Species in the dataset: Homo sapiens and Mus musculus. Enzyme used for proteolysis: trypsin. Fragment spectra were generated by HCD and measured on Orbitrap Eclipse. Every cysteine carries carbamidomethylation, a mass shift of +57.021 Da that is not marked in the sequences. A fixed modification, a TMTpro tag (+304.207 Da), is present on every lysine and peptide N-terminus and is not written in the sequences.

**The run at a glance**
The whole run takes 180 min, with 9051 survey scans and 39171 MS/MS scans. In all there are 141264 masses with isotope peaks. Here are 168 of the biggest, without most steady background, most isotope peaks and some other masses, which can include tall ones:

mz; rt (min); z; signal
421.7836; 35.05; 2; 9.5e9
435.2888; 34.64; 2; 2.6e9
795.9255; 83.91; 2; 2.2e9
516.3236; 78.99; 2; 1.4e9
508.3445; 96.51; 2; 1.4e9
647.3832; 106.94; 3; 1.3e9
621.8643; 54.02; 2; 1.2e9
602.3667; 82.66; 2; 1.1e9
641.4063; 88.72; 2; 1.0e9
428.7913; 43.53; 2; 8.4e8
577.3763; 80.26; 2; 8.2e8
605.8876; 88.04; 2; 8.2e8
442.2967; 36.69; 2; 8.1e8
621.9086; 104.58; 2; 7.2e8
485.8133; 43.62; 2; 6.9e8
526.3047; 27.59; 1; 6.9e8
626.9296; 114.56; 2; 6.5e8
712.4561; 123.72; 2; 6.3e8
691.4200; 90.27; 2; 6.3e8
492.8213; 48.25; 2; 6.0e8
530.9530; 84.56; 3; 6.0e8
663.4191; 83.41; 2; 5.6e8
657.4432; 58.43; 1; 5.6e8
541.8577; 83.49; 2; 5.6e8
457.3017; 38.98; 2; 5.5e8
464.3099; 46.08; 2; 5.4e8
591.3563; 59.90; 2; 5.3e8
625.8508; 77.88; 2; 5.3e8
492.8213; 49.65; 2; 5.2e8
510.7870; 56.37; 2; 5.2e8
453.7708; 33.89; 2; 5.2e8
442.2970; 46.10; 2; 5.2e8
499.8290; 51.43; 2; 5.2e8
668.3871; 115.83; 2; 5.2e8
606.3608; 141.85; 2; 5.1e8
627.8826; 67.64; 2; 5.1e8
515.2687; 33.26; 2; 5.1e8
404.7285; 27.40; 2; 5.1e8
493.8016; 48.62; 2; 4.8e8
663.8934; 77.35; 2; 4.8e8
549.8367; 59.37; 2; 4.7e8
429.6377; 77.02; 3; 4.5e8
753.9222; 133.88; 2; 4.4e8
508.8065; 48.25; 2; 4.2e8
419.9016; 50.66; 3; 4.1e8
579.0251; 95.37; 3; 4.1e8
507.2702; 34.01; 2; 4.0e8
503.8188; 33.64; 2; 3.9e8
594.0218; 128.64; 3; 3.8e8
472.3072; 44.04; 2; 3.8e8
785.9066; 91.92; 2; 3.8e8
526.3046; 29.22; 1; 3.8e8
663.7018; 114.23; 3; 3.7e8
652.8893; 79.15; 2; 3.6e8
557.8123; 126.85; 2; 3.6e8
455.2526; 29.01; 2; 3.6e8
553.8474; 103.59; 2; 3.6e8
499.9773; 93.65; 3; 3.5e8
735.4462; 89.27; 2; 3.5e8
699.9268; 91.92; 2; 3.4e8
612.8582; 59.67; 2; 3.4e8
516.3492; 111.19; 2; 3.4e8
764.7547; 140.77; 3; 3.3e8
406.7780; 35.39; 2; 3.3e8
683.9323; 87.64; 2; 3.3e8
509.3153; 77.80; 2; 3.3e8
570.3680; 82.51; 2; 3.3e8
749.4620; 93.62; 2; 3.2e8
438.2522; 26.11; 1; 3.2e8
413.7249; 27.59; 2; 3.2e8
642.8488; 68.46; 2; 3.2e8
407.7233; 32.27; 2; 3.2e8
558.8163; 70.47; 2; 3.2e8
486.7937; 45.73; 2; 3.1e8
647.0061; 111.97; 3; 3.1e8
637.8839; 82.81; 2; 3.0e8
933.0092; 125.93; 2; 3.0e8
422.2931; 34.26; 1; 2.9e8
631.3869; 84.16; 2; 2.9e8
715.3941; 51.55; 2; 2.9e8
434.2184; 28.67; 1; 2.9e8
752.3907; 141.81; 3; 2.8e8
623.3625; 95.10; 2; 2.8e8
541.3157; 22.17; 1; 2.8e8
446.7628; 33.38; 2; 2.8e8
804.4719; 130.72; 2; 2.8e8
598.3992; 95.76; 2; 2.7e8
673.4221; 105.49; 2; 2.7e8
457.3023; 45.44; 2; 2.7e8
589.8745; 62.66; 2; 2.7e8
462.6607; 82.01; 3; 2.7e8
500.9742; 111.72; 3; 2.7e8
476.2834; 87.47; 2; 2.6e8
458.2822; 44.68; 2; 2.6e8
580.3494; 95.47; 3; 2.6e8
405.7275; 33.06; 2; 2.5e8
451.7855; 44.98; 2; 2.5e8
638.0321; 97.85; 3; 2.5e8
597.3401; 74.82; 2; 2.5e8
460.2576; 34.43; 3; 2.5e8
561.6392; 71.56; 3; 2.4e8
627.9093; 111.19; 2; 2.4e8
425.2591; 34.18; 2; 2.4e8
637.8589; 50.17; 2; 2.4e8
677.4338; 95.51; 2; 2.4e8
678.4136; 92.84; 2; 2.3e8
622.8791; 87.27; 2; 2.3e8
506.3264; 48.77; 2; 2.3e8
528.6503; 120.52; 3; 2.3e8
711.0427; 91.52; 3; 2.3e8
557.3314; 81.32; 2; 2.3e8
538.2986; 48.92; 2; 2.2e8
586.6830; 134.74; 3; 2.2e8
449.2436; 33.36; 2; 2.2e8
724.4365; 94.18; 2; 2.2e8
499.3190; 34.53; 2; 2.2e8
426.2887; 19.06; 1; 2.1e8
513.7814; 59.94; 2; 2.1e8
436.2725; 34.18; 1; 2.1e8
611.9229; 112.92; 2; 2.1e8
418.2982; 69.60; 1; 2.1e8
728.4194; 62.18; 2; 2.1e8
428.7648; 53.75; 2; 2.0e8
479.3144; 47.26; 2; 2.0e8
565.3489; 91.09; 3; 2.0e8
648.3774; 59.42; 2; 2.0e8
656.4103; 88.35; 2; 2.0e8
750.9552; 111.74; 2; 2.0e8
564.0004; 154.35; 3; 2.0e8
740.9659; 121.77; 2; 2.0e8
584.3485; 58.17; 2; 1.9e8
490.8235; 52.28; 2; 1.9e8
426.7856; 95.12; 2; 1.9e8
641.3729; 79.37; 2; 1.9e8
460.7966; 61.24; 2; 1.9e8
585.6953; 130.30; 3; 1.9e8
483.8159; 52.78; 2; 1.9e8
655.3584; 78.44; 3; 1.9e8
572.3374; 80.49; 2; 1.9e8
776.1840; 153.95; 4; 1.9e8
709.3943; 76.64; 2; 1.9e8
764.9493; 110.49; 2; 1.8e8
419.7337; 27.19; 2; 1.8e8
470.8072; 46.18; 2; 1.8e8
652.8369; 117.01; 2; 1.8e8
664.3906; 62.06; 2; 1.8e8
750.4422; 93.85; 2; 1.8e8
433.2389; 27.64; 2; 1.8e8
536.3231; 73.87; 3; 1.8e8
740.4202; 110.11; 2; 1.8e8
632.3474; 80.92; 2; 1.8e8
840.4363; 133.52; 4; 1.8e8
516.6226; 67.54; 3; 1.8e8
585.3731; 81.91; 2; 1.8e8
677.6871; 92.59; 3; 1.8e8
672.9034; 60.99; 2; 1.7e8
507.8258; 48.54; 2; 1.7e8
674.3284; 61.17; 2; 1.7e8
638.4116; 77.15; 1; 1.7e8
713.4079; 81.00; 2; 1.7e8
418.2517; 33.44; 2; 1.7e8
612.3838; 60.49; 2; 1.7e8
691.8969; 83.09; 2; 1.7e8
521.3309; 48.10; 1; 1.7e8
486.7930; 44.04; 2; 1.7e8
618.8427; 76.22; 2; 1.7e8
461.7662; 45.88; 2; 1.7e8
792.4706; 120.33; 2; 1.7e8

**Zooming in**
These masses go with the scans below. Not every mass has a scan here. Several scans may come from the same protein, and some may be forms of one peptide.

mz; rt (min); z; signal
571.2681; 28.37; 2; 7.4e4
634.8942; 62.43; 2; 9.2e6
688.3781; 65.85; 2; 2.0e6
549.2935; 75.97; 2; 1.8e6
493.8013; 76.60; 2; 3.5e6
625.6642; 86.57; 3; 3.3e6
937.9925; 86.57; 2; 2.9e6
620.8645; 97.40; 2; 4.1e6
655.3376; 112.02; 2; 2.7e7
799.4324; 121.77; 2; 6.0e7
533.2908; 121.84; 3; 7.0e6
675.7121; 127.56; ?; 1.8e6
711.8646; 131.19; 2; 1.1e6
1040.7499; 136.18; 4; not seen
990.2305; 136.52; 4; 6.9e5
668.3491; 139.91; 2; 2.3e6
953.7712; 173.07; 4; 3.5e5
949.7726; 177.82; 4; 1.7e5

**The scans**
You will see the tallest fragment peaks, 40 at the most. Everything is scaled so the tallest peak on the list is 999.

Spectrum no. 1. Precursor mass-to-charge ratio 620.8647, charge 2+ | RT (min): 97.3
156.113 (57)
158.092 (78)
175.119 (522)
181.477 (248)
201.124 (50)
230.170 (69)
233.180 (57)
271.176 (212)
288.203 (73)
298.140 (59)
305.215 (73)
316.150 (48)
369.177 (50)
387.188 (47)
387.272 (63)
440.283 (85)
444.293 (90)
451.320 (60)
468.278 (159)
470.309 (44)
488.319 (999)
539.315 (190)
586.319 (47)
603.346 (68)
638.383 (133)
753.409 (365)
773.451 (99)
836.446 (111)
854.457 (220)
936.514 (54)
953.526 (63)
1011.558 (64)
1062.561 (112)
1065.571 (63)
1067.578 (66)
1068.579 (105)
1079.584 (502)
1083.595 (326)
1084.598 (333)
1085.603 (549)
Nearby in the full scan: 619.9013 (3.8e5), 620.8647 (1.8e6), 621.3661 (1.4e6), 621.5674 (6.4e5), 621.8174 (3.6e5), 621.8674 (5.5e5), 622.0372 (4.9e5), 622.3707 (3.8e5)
Candidate peptides:
- YAVDTVLR | 0.99
Peaks accounted for:
156.113 (57) <n/a>
158.092 (78) <y1-NH3>
175.119 (522) <y1>
181.477 (248) <n/a>
201.124 (50) <internal-TV>
230.170 (69) <n/a>
233.180 (57) <n/a>
271.176 (212) <y2-NH3>
288.203 (73) <y2>
298.140 (59) <internal-VDT-H2O>
305.215 (73) <intact tag>
316.150 (48) <internal-VDT>
369.177 (50) <n/a>
387.188 (47) <internal-AVDT>
387.272 (63) <y3>
440.283 (85) <a1>
444.293 (90) <n/a>
451.320 (60) <n/a>
468.278 (159) <b1>
470.309 (44) <y4-H2O>
488.319 (999) <y4>
539.315 (190) <b2>
586.319 (47) <y5-NH3>
603.346 (68) <y5>
638.383 (133) <b3>
753.409 (365) <b4>
773.451 (99) <y7>
836.446 (111) <b5-H2O>
854.457 (220) <b5>
936.514 (54) <n/a>
953.526 (63) <b6>
1011.558 (64) <n/a>
1062.561 (112) <n/a>
1065.571 (63) <n/a>
1067.578 (66) <n/a>
1068.579 (105) <n/a>
1079.584 (502) <n/a>
1083.595 (326) <n/a>
1084.598 (333) <n/a>
1085.603 (549) <n/a>

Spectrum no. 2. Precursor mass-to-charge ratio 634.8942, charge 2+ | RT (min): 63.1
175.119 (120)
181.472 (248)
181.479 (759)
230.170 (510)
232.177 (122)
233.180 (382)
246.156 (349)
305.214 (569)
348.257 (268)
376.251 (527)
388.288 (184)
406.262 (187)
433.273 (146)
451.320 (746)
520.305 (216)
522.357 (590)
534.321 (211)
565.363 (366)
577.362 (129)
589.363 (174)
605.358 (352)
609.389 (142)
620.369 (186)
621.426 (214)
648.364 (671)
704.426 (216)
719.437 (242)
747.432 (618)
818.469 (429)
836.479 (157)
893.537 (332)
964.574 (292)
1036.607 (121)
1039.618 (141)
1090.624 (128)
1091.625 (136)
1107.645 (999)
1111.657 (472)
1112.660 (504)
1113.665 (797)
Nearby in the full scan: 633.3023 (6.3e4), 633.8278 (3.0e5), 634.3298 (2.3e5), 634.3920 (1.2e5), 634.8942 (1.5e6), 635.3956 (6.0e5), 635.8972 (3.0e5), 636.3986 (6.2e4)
Candidate peptides:
- AAAAASAK | 0.99
Peaks accounted for:
175.119 (120) <n/a>
181.472 (248) <n/a>
181.479 (759) <n/a>
230.170 (510) <n/a>
232.177 (122) <n/a>
233.180 (382) <n/a>
246.156 (349) <n/a>
305.214 (569) <intact tag>
348.257 (268) <a1>
376.251 (527) <b1>
388.288 (184) <n/a>
406.262 (187) <n/a>
433.273 (146) <n/a>
451.320 (746) <y1>
520.305 (216) <n/a>
522.357 (590) <y2>
534.321 (211) <n/a>
565.363 (366) <n/a>
577.362 (129) <n/a>
589.363 (174) <b4>
605.358 (352) <n/a>
609.389 (142) <y3>
620.369 (186) <n/a>
621.426 (214) <n/a>
648.364 (671) <n/a>
704.426 (216) <n/a>
719.437 (242) <a6>
747.432 (618) <b6>
818.469 (429) <b7>
836.479 (157) <n/a>
893.537 (332) <y7>
964.574 (292) <n/a>
1036.607 (121) <n/a>
1039.618 (141) <n/a>
1090.624 (128) <n/a>
1091.625 (136) <n/a>
1107.645 (999) <n/a>
1111.657 (472) <n/a>
1112.660 (504) <n/a>
1113.665 (797) <n/a>

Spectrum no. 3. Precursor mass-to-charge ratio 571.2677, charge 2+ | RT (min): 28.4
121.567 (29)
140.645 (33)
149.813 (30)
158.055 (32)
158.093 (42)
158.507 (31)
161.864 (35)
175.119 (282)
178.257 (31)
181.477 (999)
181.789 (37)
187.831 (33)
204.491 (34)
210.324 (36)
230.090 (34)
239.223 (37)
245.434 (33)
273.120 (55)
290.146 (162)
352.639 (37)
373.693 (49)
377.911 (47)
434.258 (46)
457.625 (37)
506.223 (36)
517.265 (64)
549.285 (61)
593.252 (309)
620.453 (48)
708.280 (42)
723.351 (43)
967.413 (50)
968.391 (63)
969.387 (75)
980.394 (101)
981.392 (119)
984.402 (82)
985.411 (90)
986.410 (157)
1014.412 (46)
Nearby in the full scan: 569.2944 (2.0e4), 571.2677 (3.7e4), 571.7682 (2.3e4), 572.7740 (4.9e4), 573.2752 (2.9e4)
Candidate peptides:
- EDSSEDR | 0.99
Peaks accounted for:
121.567 (29) <n/a>
140.645 (33) <n/a>
149.813 (30) <n/a>
158.055 (32) <n/a>
158.093 (42) <y1-NH3>
158.507 (31) <n/a>
161.864 (35) <n/a>
175.119 (282) <y1>
178.257 (31) <n/a>
181.477 (999) <n/a>
181.789 (37) <n/a>
187.831 (33) <n/a>
204.491 (34) <n/a>
210.324 (36) <n/a>
230.090 (34) <n/a>
239.223 (37) <n/a>
245.434 (33) <n/a>
273.120 (55) <y2-NH3>
290.146 (162) <y2>
352.639 (37) <n/a>
373.693 (49) <n/a>
377.911 (47) <n/a>
434.258 (46) <b1>
457.625 (37) <n/a>
506.223 (36) <y4>
517.265 (64) <n/a>
549.285 (61) <b2>
593.252 (309) <y5>
620.453 (48) <n/a>
708.280 (42) <y6>
723.351 (43) <b4>
967.413 (50) <b6>
968.391 (63) <n/a>
969.387 (75) <n/a>
980.394 (101) <n/a>
981.392 (119) <n/a>
984.402 (82) <n/a>
985.411 (90) <n/a>
986.410 (157) <n/a>
1014.412 (46) <n/a>

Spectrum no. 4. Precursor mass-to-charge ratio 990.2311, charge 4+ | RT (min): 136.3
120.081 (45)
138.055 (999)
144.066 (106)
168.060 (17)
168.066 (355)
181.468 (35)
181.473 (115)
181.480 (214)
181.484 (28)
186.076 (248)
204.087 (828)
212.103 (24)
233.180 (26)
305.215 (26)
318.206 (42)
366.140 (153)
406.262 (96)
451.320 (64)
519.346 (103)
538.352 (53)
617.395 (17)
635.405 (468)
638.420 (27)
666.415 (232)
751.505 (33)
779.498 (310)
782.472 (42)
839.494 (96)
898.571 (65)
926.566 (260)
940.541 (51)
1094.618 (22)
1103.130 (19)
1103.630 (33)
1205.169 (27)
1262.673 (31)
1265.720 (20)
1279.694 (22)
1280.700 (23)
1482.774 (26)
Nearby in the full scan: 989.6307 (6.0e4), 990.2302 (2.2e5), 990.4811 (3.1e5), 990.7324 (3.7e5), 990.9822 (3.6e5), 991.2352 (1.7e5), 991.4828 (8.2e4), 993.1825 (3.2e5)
Candidate peptides: no peptide assigned

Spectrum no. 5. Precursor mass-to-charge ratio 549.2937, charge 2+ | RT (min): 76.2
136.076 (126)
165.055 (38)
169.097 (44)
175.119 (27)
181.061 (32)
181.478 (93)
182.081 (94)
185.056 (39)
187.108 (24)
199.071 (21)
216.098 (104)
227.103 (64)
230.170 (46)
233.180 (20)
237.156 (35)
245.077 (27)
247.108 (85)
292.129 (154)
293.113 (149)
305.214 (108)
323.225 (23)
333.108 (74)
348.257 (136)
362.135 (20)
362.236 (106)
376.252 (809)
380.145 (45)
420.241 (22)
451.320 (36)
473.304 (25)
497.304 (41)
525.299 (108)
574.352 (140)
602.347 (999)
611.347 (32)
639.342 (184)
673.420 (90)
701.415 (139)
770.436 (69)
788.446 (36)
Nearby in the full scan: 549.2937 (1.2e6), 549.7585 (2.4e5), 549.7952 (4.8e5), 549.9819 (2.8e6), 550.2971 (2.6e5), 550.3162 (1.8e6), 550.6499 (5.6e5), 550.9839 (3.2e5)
Candidate peptides:
- APEVSQY | 0.99
Peaks accounted for:
136.076 (126) <immonium Y>
165.055 (38) <n/a>
169.097 (44) <internal-VS-H2O>
175.119 (27) <n/a>
181.061 (32) <n/a>
181.478 (93) <n/a>
182.081 (94) <y1>
185.056 (39) <n/a>
187.108 (24) <internal-VS>
199.071 (21) <n/a>
216.098 (104) <internal-SQ>
227.103 (64) <internal-PE>
230.170 (46) <n/a>
233.180 (20) <n/a>
237.156 (35) <n/a>
245.077 (27) <n/a>
247.108 (85) <n/a>
292.129 (154) <y2-H2O>
293.113 (149) <y2-NH3>
305.214 (108) <intact tag>
323.225 (23) <n/a>
333.108 (74) <n/a>
348.257 (136) <a1>
362.135 (20) <n/a>
362.236 (106) <n/a>
376.252 (809) <b1>
380.145 (45) <y3-NH3>
420.241 (22) <n/a>
451.320 (36) <n/a>
473.304 (25) <b2>
497.304 (41) <n/a>
525.299 (108) <n/a>
574.352 (140) <a3>
602.347 (999) <b3>
611.347 (32) <n/a>
639.342 (184) <n/a>
673.420 (90) <a4>
701.415 (139) <b4>
770.436 (69) <b5-H2O>
788.446 (36) <b5>

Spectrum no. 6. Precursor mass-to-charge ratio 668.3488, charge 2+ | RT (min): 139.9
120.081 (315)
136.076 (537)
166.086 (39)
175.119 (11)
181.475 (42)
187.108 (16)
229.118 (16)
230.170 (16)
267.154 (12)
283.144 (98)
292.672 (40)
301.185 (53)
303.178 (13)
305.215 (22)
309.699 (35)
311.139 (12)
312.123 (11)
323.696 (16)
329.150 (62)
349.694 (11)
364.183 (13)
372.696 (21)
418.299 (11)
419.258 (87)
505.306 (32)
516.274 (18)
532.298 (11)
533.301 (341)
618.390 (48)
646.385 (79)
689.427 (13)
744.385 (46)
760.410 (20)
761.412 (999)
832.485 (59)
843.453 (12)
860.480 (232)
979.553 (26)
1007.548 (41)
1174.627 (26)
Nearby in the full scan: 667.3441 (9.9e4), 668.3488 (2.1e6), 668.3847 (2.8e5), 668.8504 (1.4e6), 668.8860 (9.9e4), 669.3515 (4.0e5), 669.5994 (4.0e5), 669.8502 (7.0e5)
Candidate peptides:
- NNIDVFYF | 0.99
Peaks accounted for:
120.081 (315) <immonium F>
136.076 (537) <immonium Y>
166.086 (39) <y1>
175.119 (11) <n/a>
181.475 (42) <n/a>
187.108 (16) <n/a>
229.118 (16) <internal-ID>
230.170 (16) <n/a>
267.154 (12) <n/a>
283.144 (98) <n/a>
292.672 (40) <n/a>
301.185 (53) <n/a>
303.178 (13) <n/a>
305.215 (22) <intact tag>
309.699 (35) <n/a>
311.139 (12) <y2-H2O>
312.123 (11) <n/a>
323.696 (16) <n/a>
329.150 (62) <y2>
349.694 (11) <n/a>
364.183 (13) <n/a>
372.696 (21) <n/a>
418.299 (11) <n/a>
419.258 (87) <b1>
505.306 (32) <a2>
516.274 (18) <b2-NH3>
532.298 (11) <n/a>
533.301 (341) <b2>
618.390 (48) <a3>
646.385 (79) <b3>
689.427 (13) <n/a>
744.385 (46) <b4-NH3>
760.410 (20) <n/a>
761.412 (999) <b4>
832.485 (59) <a5>
843.453 (12) <b5-NH3>
860.480 (232) <b5>
979.553 (26) <a6>
1007.548 (41) <b6>
1174.627 (26) <n/a>

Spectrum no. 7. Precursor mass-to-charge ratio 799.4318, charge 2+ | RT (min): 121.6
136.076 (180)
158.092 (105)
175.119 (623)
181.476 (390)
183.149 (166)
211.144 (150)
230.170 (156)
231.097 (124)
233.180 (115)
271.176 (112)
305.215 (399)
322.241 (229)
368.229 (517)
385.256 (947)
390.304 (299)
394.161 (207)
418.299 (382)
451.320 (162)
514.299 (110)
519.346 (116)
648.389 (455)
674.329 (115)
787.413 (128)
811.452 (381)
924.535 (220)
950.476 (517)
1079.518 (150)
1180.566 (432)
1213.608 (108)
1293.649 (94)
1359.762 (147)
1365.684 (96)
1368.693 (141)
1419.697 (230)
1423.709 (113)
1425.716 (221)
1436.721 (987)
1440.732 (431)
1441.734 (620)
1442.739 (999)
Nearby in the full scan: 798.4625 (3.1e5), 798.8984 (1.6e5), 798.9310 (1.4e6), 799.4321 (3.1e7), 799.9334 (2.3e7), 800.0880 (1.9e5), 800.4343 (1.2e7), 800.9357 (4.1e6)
Candidate peptides:
- ITEYLCEPLR | 0.99
Peaks accounted for:
136.076 (180) <immonium Y>
158.092 (105) <y1-NH3>
175.119 (623) <y1>
181.476 (390) <n/a>
183.149 (166) <internal-PL-CO>
211.144 (150) <internal-PL>
230.170 (156) <n/a>
231.097 (124) <internal-TE>
233.180 (115) <n/a>
271.176 (112) <y2-NH3>
305.215 (399) <intact tag>
322.241 (229) <n/a>
368.229 (517) <y3-NH3>
385.256 (947) <y3>
390.304 (299) <a1>
394.161 (207) <internal-TEY>
418.299 (382) <b1>
451.320 (162) <n/a>
514.299 (110) <y4>
519.346 (116) <b2>
648.389 (455) <b3>
674.329 (115) <y5>
787.413 (128) <y6>
811.452 (381) <b4>
924.535 (220) <b5>
950.476 (517) <y7>
1079.518 (150) <y8>
1180.566 (432) <y9>
1213.608 (108) <b7>
1293.649 (94) <n/a>
1359.762 (147) <n/a>
1365.684 (96) <n/a>
1368.693 (141) <n/a>
1419.697 (230) <n/a>
1423.709 (113) <n/a>
1425.716 (221) <n/a>
1436.721 (987) <n/a>
1440.732 (431) <n/a>
1441.734 (620) <n/a>
1442.739 (999) <n/a>

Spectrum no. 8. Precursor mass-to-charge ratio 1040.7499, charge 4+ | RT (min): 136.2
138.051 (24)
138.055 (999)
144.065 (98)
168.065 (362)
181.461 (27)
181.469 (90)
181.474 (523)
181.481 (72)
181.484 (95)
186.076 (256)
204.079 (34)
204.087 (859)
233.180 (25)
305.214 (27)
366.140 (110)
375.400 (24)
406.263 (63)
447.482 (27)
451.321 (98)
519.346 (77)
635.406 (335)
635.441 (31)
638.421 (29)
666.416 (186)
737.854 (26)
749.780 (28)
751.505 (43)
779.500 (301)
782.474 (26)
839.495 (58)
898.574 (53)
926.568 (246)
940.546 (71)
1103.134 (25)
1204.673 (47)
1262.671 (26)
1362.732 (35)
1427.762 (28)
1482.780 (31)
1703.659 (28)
Candidate peptides:
- TLFLFPNQTGFPSK with an N-glycan of about 1955 Da, composition not settled | 0.90
Peaks accounted for:
138.051 (24) <n/a>
138.055 (999) <HexNAc fragment>
144.065 (98) <HexNAc fragment>
168.065 (362) <HexNAc-2H2O>
181.461 (27) <n/a>
181.469 (90) <n/a>
181.474 (523) <n/a>
181.481 (72) <n/a>
181.484 (95) <n/a>
186.076 (256) <HexNAc-H2O>
204.079 (34) <n/a>
204.087 (859) <HexNAc>
233.180 (25) <n/a>
305.214 (27) <intact tag>
366.140 (110) <HexHexNAc>
375.400 (24) <n/a>
406.263 (63) <b1>
447.482 (27) <n/a>
451.321 (98) <y1>
519.346 (77) <b2>
635.406 (335) <y3>
635.441 (31) <n/a>
638.421 (29) <a3>
666.416 (186) <b3>
737.854 (26) <n/a>
749.780 (28) <n/a>
751.505 (43) <a4>
779.500 (301) <b4>
782.474 (26) <y4>
839.495 (58) <y5>
898.574 (53) <a5>
926.568 (246) <b5>
940.546 (71) <y6>
1103.134 (25) <Y0++>
1204.673 (47) <Y1++>
1262.671 (26) <y9-NH3>
1362.732 (35) <n/a>
1427.762 (28) <n/a>
1482.780 (31) <n/a>
1703.659 (28) <n/a>

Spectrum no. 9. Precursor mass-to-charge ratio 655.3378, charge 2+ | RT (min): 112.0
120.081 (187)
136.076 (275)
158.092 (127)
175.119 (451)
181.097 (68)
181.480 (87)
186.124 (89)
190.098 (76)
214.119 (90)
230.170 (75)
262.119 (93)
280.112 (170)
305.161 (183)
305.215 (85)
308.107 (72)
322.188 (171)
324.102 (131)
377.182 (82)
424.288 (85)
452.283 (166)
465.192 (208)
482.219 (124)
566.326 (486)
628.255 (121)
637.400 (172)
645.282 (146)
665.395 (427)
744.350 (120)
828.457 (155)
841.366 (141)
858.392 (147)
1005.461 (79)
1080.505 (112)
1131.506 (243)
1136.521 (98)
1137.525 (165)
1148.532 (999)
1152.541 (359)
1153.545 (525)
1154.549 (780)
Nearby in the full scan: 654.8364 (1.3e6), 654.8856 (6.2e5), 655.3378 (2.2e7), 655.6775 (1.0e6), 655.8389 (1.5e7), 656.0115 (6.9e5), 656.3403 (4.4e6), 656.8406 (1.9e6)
Candidate peptides:
- FNVYCFR | 0.99
Peaks accounted for:
120.081 (187) <immonium F>
136.076 (275) <immonium Y>
158.092 (127) <y1-NH3>
175.119 (451) <y1>
181.097 (68) <n/a>
181.480 (87) <n/a>
186.124 (89) <internal-NV-CO>
190.098 (76) <n/a>
214.119 (90) <internal-NV>
230.170 (75) <n/a>
262.119 (93) <n/a>
280.112 (170) <internal-CF-CO>
305.161 (183) <y2-NH3>
305.215 (85) <intact tag>
308.107 (72) <internal-CF>
322.188 (171) <y2>
324.102 (131) <internal-YC>
377.182 (82) <internal-NVY>
424.288 (85) <a1>
452.283 (166) <b1>
465.192 (208) <y3-NH3>
482.219 (124) <y3>
566.326 (486) <b2>
628.255 (121) <y4-NH3>
637.400 (172) <a3>
645.282 (146) <y4>
665.395 (427) <b3>
744.350 (120) <y5>
828.457 (155) <b4>
841.366 (141) <y6-NH3>
858.392 (147) <y6>
1005.461 (79) <n/a>
1080.505 (112) <n/a>
1131.506 (243) <n/a>
1136.521 (98) <n/a>
1137.525 (165) <n/a>
1148.532 (999) <n/a>
1152.541 (359) <n/a>
1153.545 (525) <n/a>
1154.549 (780) <n/a>

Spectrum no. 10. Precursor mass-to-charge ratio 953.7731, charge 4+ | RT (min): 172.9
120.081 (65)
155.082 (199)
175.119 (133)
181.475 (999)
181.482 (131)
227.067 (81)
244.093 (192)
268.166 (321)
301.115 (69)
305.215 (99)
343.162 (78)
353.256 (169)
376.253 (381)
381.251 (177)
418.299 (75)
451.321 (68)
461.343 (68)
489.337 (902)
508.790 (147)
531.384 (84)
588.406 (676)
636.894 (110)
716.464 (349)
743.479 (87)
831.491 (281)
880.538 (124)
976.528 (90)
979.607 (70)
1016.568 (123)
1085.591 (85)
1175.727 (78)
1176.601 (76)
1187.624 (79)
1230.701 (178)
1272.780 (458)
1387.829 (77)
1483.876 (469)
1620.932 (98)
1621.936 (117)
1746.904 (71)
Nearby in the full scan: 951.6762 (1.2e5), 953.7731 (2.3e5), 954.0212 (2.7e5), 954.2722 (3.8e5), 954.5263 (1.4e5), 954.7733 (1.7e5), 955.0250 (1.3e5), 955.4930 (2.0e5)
Candidate peptides:
- AIVQDQGCLPGLILFM[+15.9949]DHPNPPVVHSALLALR | 0.90
Peaks accounted for:
120.081 (65) <immonium F>
155.082 (199) <internal-PG>
175.119 (133) <y1>
181.475 (999) <n/a>
181.482 (131) <n/a>
227.067 (81) <n/a>
244.093 (192) <internal-QD>
268.166 (321) <internal-LPG>
301.115 (69) <internal-DQG>
305.215 (99) <intact tag>
343.162 (78) <internal-VQD>
353.256 (169) <n/a>
376.253 (381) <b1>
381.251 (177) <internal-LPGL>
418.299 (75) <n/a>
451.321 (68) <n/a>
461.343 (68) <a2>
489.337 (902) <b2>
508.790 (147) <n/a>
531.384 (84) <n/a>
588.406 (676) <b3>
636.894 (110) <y12++>
716.464 (349) <b4>
743.479 (87) <y7>
831.491 (281) <b5>
880.538 (124) <y8>
976.528 (90) <n/a>
979.607 (70) <y9>
1016.568 (123) <b7>
1085.591 (85) <n/a>
1175.727 (78) <y11>
1176.601 (76) <b8>
1187.624 (79) <n/a>
1230.701 (178) <n/a>
1272.780 (458) <y12>
1387.829 (77) <n/a>
1483.876 (469) <y14>
1620.932 (98) <y15>
1621.936 (117) <y15 13C>
1746.904 (71) <n/a>

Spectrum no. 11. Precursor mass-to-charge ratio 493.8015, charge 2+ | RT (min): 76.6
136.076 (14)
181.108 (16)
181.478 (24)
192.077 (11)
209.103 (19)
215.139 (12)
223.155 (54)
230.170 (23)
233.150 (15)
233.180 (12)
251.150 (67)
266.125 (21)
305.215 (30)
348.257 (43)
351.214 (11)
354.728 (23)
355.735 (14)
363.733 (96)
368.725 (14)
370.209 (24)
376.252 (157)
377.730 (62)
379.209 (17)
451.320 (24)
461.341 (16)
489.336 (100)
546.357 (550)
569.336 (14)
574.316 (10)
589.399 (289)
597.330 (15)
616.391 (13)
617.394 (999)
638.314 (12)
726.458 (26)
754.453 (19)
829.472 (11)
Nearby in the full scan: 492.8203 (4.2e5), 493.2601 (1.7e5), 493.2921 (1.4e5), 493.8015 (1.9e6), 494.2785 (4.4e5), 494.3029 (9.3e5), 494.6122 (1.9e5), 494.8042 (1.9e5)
Candidate peptides:
- ALGAHLT | 0.95
Peaks accounted for:
136.076 (14) <n/a>
181.108 (16) <internal-AH-CO>
181.478 (24) <n/a>
192.077 (11) <n/a>
209.103 (19) <internal-AH>
215.139 (12) <y2-H2O>
223.155 (54) <internal-HL-CO>
230.170 (23) <n/a>
233.150 (15) <y2>
233.180 (12) <n/a>
251.150 (67) <internal-HL>
266.125 (21) <internal-GAH>
305.215 (30) <intact tag>
348.257 (43) <a1>
351.214 (11) <n/a>
354.728 (23) <n/a>
355.735 (14) <n/a>
363.733 (96) <n/a>
368.725 (14) <b5-H2O++>
370.209 (24) <y3>
376.252 (157) <b1>
377.730 (62) <b5++>
379.209 (17) <internal-LGAH>
451.320 (24) <n/a>
461.341 (16) <a2>
489.336 (100) <b2>
546.357 (550) <b3>
569.336 (14) <n/a>
574.316 (10) <n/a>
589.399 (289) <a4>
597.330 (15) <n/a>
616.391 (13) <n/a>
617.394 (999) <b4>
638.314 (12) <n/a>
726.458 (26) <a5>
754.453 (19) <b5>
829.472 (11) <n/a>

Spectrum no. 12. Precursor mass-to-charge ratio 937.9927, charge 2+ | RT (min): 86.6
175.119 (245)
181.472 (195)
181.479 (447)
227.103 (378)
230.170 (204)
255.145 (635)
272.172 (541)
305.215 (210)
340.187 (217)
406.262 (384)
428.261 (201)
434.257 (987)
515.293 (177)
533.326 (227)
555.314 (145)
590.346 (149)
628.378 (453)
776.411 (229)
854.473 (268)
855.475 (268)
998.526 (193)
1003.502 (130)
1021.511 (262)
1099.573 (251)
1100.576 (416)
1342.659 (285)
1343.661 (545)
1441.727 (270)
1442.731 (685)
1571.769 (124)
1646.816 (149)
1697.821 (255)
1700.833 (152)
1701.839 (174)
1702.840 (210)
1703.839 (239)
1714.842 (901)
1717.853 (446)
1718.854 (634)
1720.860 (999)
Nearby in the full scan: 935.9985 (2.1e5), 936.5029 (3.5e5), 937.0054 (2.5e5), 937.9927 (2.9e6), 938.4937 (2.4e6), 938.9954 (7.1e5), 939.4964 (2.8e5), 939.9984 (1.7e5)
Candidate peptides:
- EVGGETGSPELSGVPR | 0.99
Peaks accounted for:
175.119 (245) <y1>
181.472 (195) <n/a>
181.479 (447) <n/a>
227.103 (378) <internal-PE>
230.170 (204) <n/a>
255.145 (635) <y2-NH3>
272.172 (541) <y2>
305.215 (210) <intact tag>
340.187 (217) <internal-PEL>
406.262 (384) <a1>
428.261 (201) <y4>
434.257 (987) <b1>
515.293 (177) <y5>
533.326 (227) <b2>
555.314 (145) <n/a>
590.346 (149) <b3>
628.378 (453) <y6>
776.411 (229) <b5>
854.473 (268) <y8>
855.475 (268) <y8 13C>
998.526 (193) <y10>
1003.502 (130) <b8-H2O>
1021.511 (262) <b8>
1099.573 (251) <y11>
1100.576 (416) <n/a>
1342.659 (285) <y14>
1343.661 (545) <n/a>
1441.727 (270) <y15>
1442.731 (685) <n/a>
1571.769 (124) <n/a>
1646.816 (149) <n/a>
1697.821 (255) <n/a>
1700.833 (152) <n/a>
1701.839 (174) <n/a>
1702.840 (210) <n/a>
1703.839 (239) <n/a>
1714.842 (901) <n/a>
1717.853 (446) <n/a>
1718.854 (634) <n/a>
1720.860 (999) <n/a>

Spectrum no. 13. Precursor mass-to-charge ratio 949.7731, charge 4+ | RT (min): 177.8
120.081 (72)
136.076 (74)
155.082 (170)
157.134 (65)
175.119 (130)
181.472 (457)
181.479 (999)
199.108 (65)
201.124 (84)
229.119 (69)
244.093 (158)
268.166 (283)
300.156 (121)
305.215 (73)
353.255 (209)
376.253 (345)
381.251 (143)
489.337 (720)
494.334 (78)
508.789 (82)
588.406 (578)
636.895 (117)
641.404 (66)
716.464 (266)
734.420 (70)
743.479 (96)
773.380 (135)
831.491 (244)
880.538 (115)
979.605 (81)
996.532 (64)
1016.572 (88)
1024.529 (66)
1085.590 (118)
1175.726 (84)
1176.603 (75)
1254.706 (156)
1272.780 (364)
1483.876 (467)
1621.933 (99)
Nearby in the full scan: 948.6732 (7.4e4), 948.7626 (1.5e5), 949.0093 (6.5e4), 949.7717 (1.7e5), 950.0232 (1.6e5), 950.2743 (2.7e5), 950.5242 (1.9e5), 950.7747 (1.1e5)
Against scan 10, this peptide measures about 16.00 Da lighter. The peaks in common include that scan's y1, y7, y8, y9, y11, y12, y12++ and y14.
Candidate peptides:
- AIVQDQGCLPGLILFMDHPNPPVVHSALLALR | 0.90
Peaks accounted for:
120.081 (72) <immonium F>
136.076 (74) <n/a>
155.082 (170) <internal-PG>
157.134 (65) <n/a>
175.119 (130) <y1>
181.472 (457) <n/a>
181.479 (999) <n/a>
199.108 (65) <n/a>
201.124 (84) <n/a>
229.119 (69) <n/a>
244.093 (158) <internal-QD>
268.166 (283) <internal-LPG>
300.156 (121) <n/a>
305.215 (73) <intact tag>
353.255 (209) <n/a>
376.253 (345) <b1>
381.251 (143) <internal-LPGL>
489.337 (720) <b2>
494.334 (78) <internal-PGLIL>
508.789 (82) <n/a>
588.406 (578) <b3>
636.895 (117) <y12++>
641.404 (66) <internal-PGLILF>
716.464 (266) <b4>
734.420 (70) <n/a>
743.479 (96) <y7>
773.380 (135) <n/a>
831.491 (244) <b5>
880.538 (115) <y8>
979.605 (81) <y9>
996.532 (64) <n/a>
1016.572 (88) <b7>
1024.529 (66) <n/a>
1085.590 (118) <n/a>
1175.726 (84) <y11>
1176.603 (75) <b8>
1254.706 (156) <n/a>
1272.780 (364) <y12>
1483.876 (467) <y14>
1621.933 (99) <n/a>

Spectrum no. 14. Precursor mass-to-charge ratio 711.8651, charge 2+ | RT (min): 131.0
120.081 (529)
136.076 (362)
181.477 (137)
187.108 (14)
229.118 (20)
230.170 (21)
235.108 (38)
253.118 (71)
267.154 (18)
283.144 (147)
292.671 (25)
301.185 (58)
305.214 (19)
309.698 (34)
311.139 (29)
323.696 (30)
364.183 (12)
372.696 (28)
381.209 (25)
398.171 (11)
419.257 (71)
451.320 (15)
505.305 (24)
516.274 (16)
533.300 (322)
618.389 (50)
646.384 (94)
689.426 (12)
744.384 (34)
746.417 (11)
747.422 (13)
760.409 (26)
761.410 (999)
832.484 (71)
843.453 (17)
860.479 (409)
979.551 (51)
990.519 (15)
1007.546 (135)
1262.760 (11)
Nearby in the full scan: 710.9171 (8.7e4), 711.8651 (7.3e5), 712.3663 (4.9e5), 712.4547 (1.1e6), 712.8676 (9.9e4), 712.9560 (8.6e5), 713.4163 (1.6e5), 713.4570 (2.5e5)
Against scan 6, this peptide measures about 87.03 Da heavier. Shared peaks include that scan's b1, b2, b3, b4, b5 and b6. Shifted by that mass: scan 6's y1 to 253.118 (y2 here).
Candidate peptides:
- NNIDVFYFS | 0.99
Peaks accounted for:
120.081 (529) <immonium F>
136.076 (362) <immonium Y>
181.477 (137) <n/a>
187.108 (14) <n/a>
229.118 (20) <internal-ID>
230.170 (21) <n/a>
235.108 (38) <y2-H2O>
253.118 (71) <y2>
267.154 (18) <n/a>
283.144 (147) <internal-FY-CO>
292.671 (25) <n/a>
301.185 (58) <n/a>
305.214 (19) <intact tag>
309.698 (34) <n/a>
311.139 (29) <internal-FY>
323.696 (30) <n/a>
364.183 (12) <n/a>
372.696 (28) <n/a>
381.209 (25) <n/a>
398.171 (11) <y3-H2O>
419.257 (71) <b1>
451.320 (15) <n/a>
505.305 (24) <a2>
516.274 (16) <b2-NH3>
533.300 (322) <b2>
618.389 (50) <a3>
646.384 (94) <b3>
689.426 (12) <n/a>
744.384 (34) <b4-NH3>
746.417 (11) <n/a>
747.422 (13) <n/a>
760.409 (26) <n/a>
761.410 (999) <b4>
832.484 (71) <a5>
843.453 (17) <b5-NH3>
860.479 (409) <b5>
979.551 (51) <a6>
990.519 (15) <b6-NH3>
1007.546 (135) <b6>
1262.760 (11) <n/a>

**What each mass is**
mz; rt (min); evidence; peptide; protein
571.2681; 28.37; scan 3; EDSSEDR; Bcan
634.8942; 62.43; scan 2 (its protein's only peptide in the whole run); AAAAASAK; H1f10 (rests on one peptide)
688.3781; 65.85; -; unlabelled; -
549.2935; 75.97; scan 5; APEVSQY; Ap2b1
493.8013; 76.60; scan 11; ALGAHLT; Bcan
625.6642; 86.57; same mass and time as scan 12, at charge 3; EVGGETGSPELSGVPR; Bcan
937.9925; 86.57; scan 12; EVGGETGSPELSGVPR; Bcan
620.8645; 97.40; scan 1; YAVDTVLR; Bcan
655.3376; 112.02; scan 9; FNVYCFR; Bcan
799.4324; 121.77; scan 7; ITEYLCEPLR; Ap2b1 (or a close relative)
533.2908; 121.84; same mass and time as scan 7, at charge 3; ITEYLCEPLR; Ap2b1 (or a close relative)
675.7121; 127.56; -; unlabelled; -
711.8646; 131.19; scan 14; NNIDVFYFS; Ap2b1 (or a close relative)
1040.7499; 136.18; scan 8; TLFLFPNQTGFPSK, glycosylated (about 1955 Da of glycan, composition uncertain); Bcan
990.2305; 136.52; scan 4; unlabelled; -
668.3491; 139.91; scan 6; NNIDVFYF; Ap2b1 (or a close relative)
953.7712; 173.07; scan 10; AIVQDQGCLPGLILFM[+15.9949]DHPNPPVVHSALLALR; Armc1
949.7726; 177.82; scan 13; AIVQDQGCLPGLILFMDHPNPPVVHSALLALR; Armc1

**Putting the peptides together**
- Scans 1, 3, 8, 9, 11 and 12: 6 peptides of Brevican core protein (Bcan, Q61361). These scans cover residues 27-33, 330-343, 347-353, 539-554, 694-700 and 810-817 of its 883 residues.
- Scans 5, 6, 7 and 14: 4 peptides of AP-2 complex subunit beta (Ap2b1, Q9DBG3). These scans cover residues 118-127, 809-817 and 920-926 of its 937 residues. 3 of the peptides could also come from a close relative.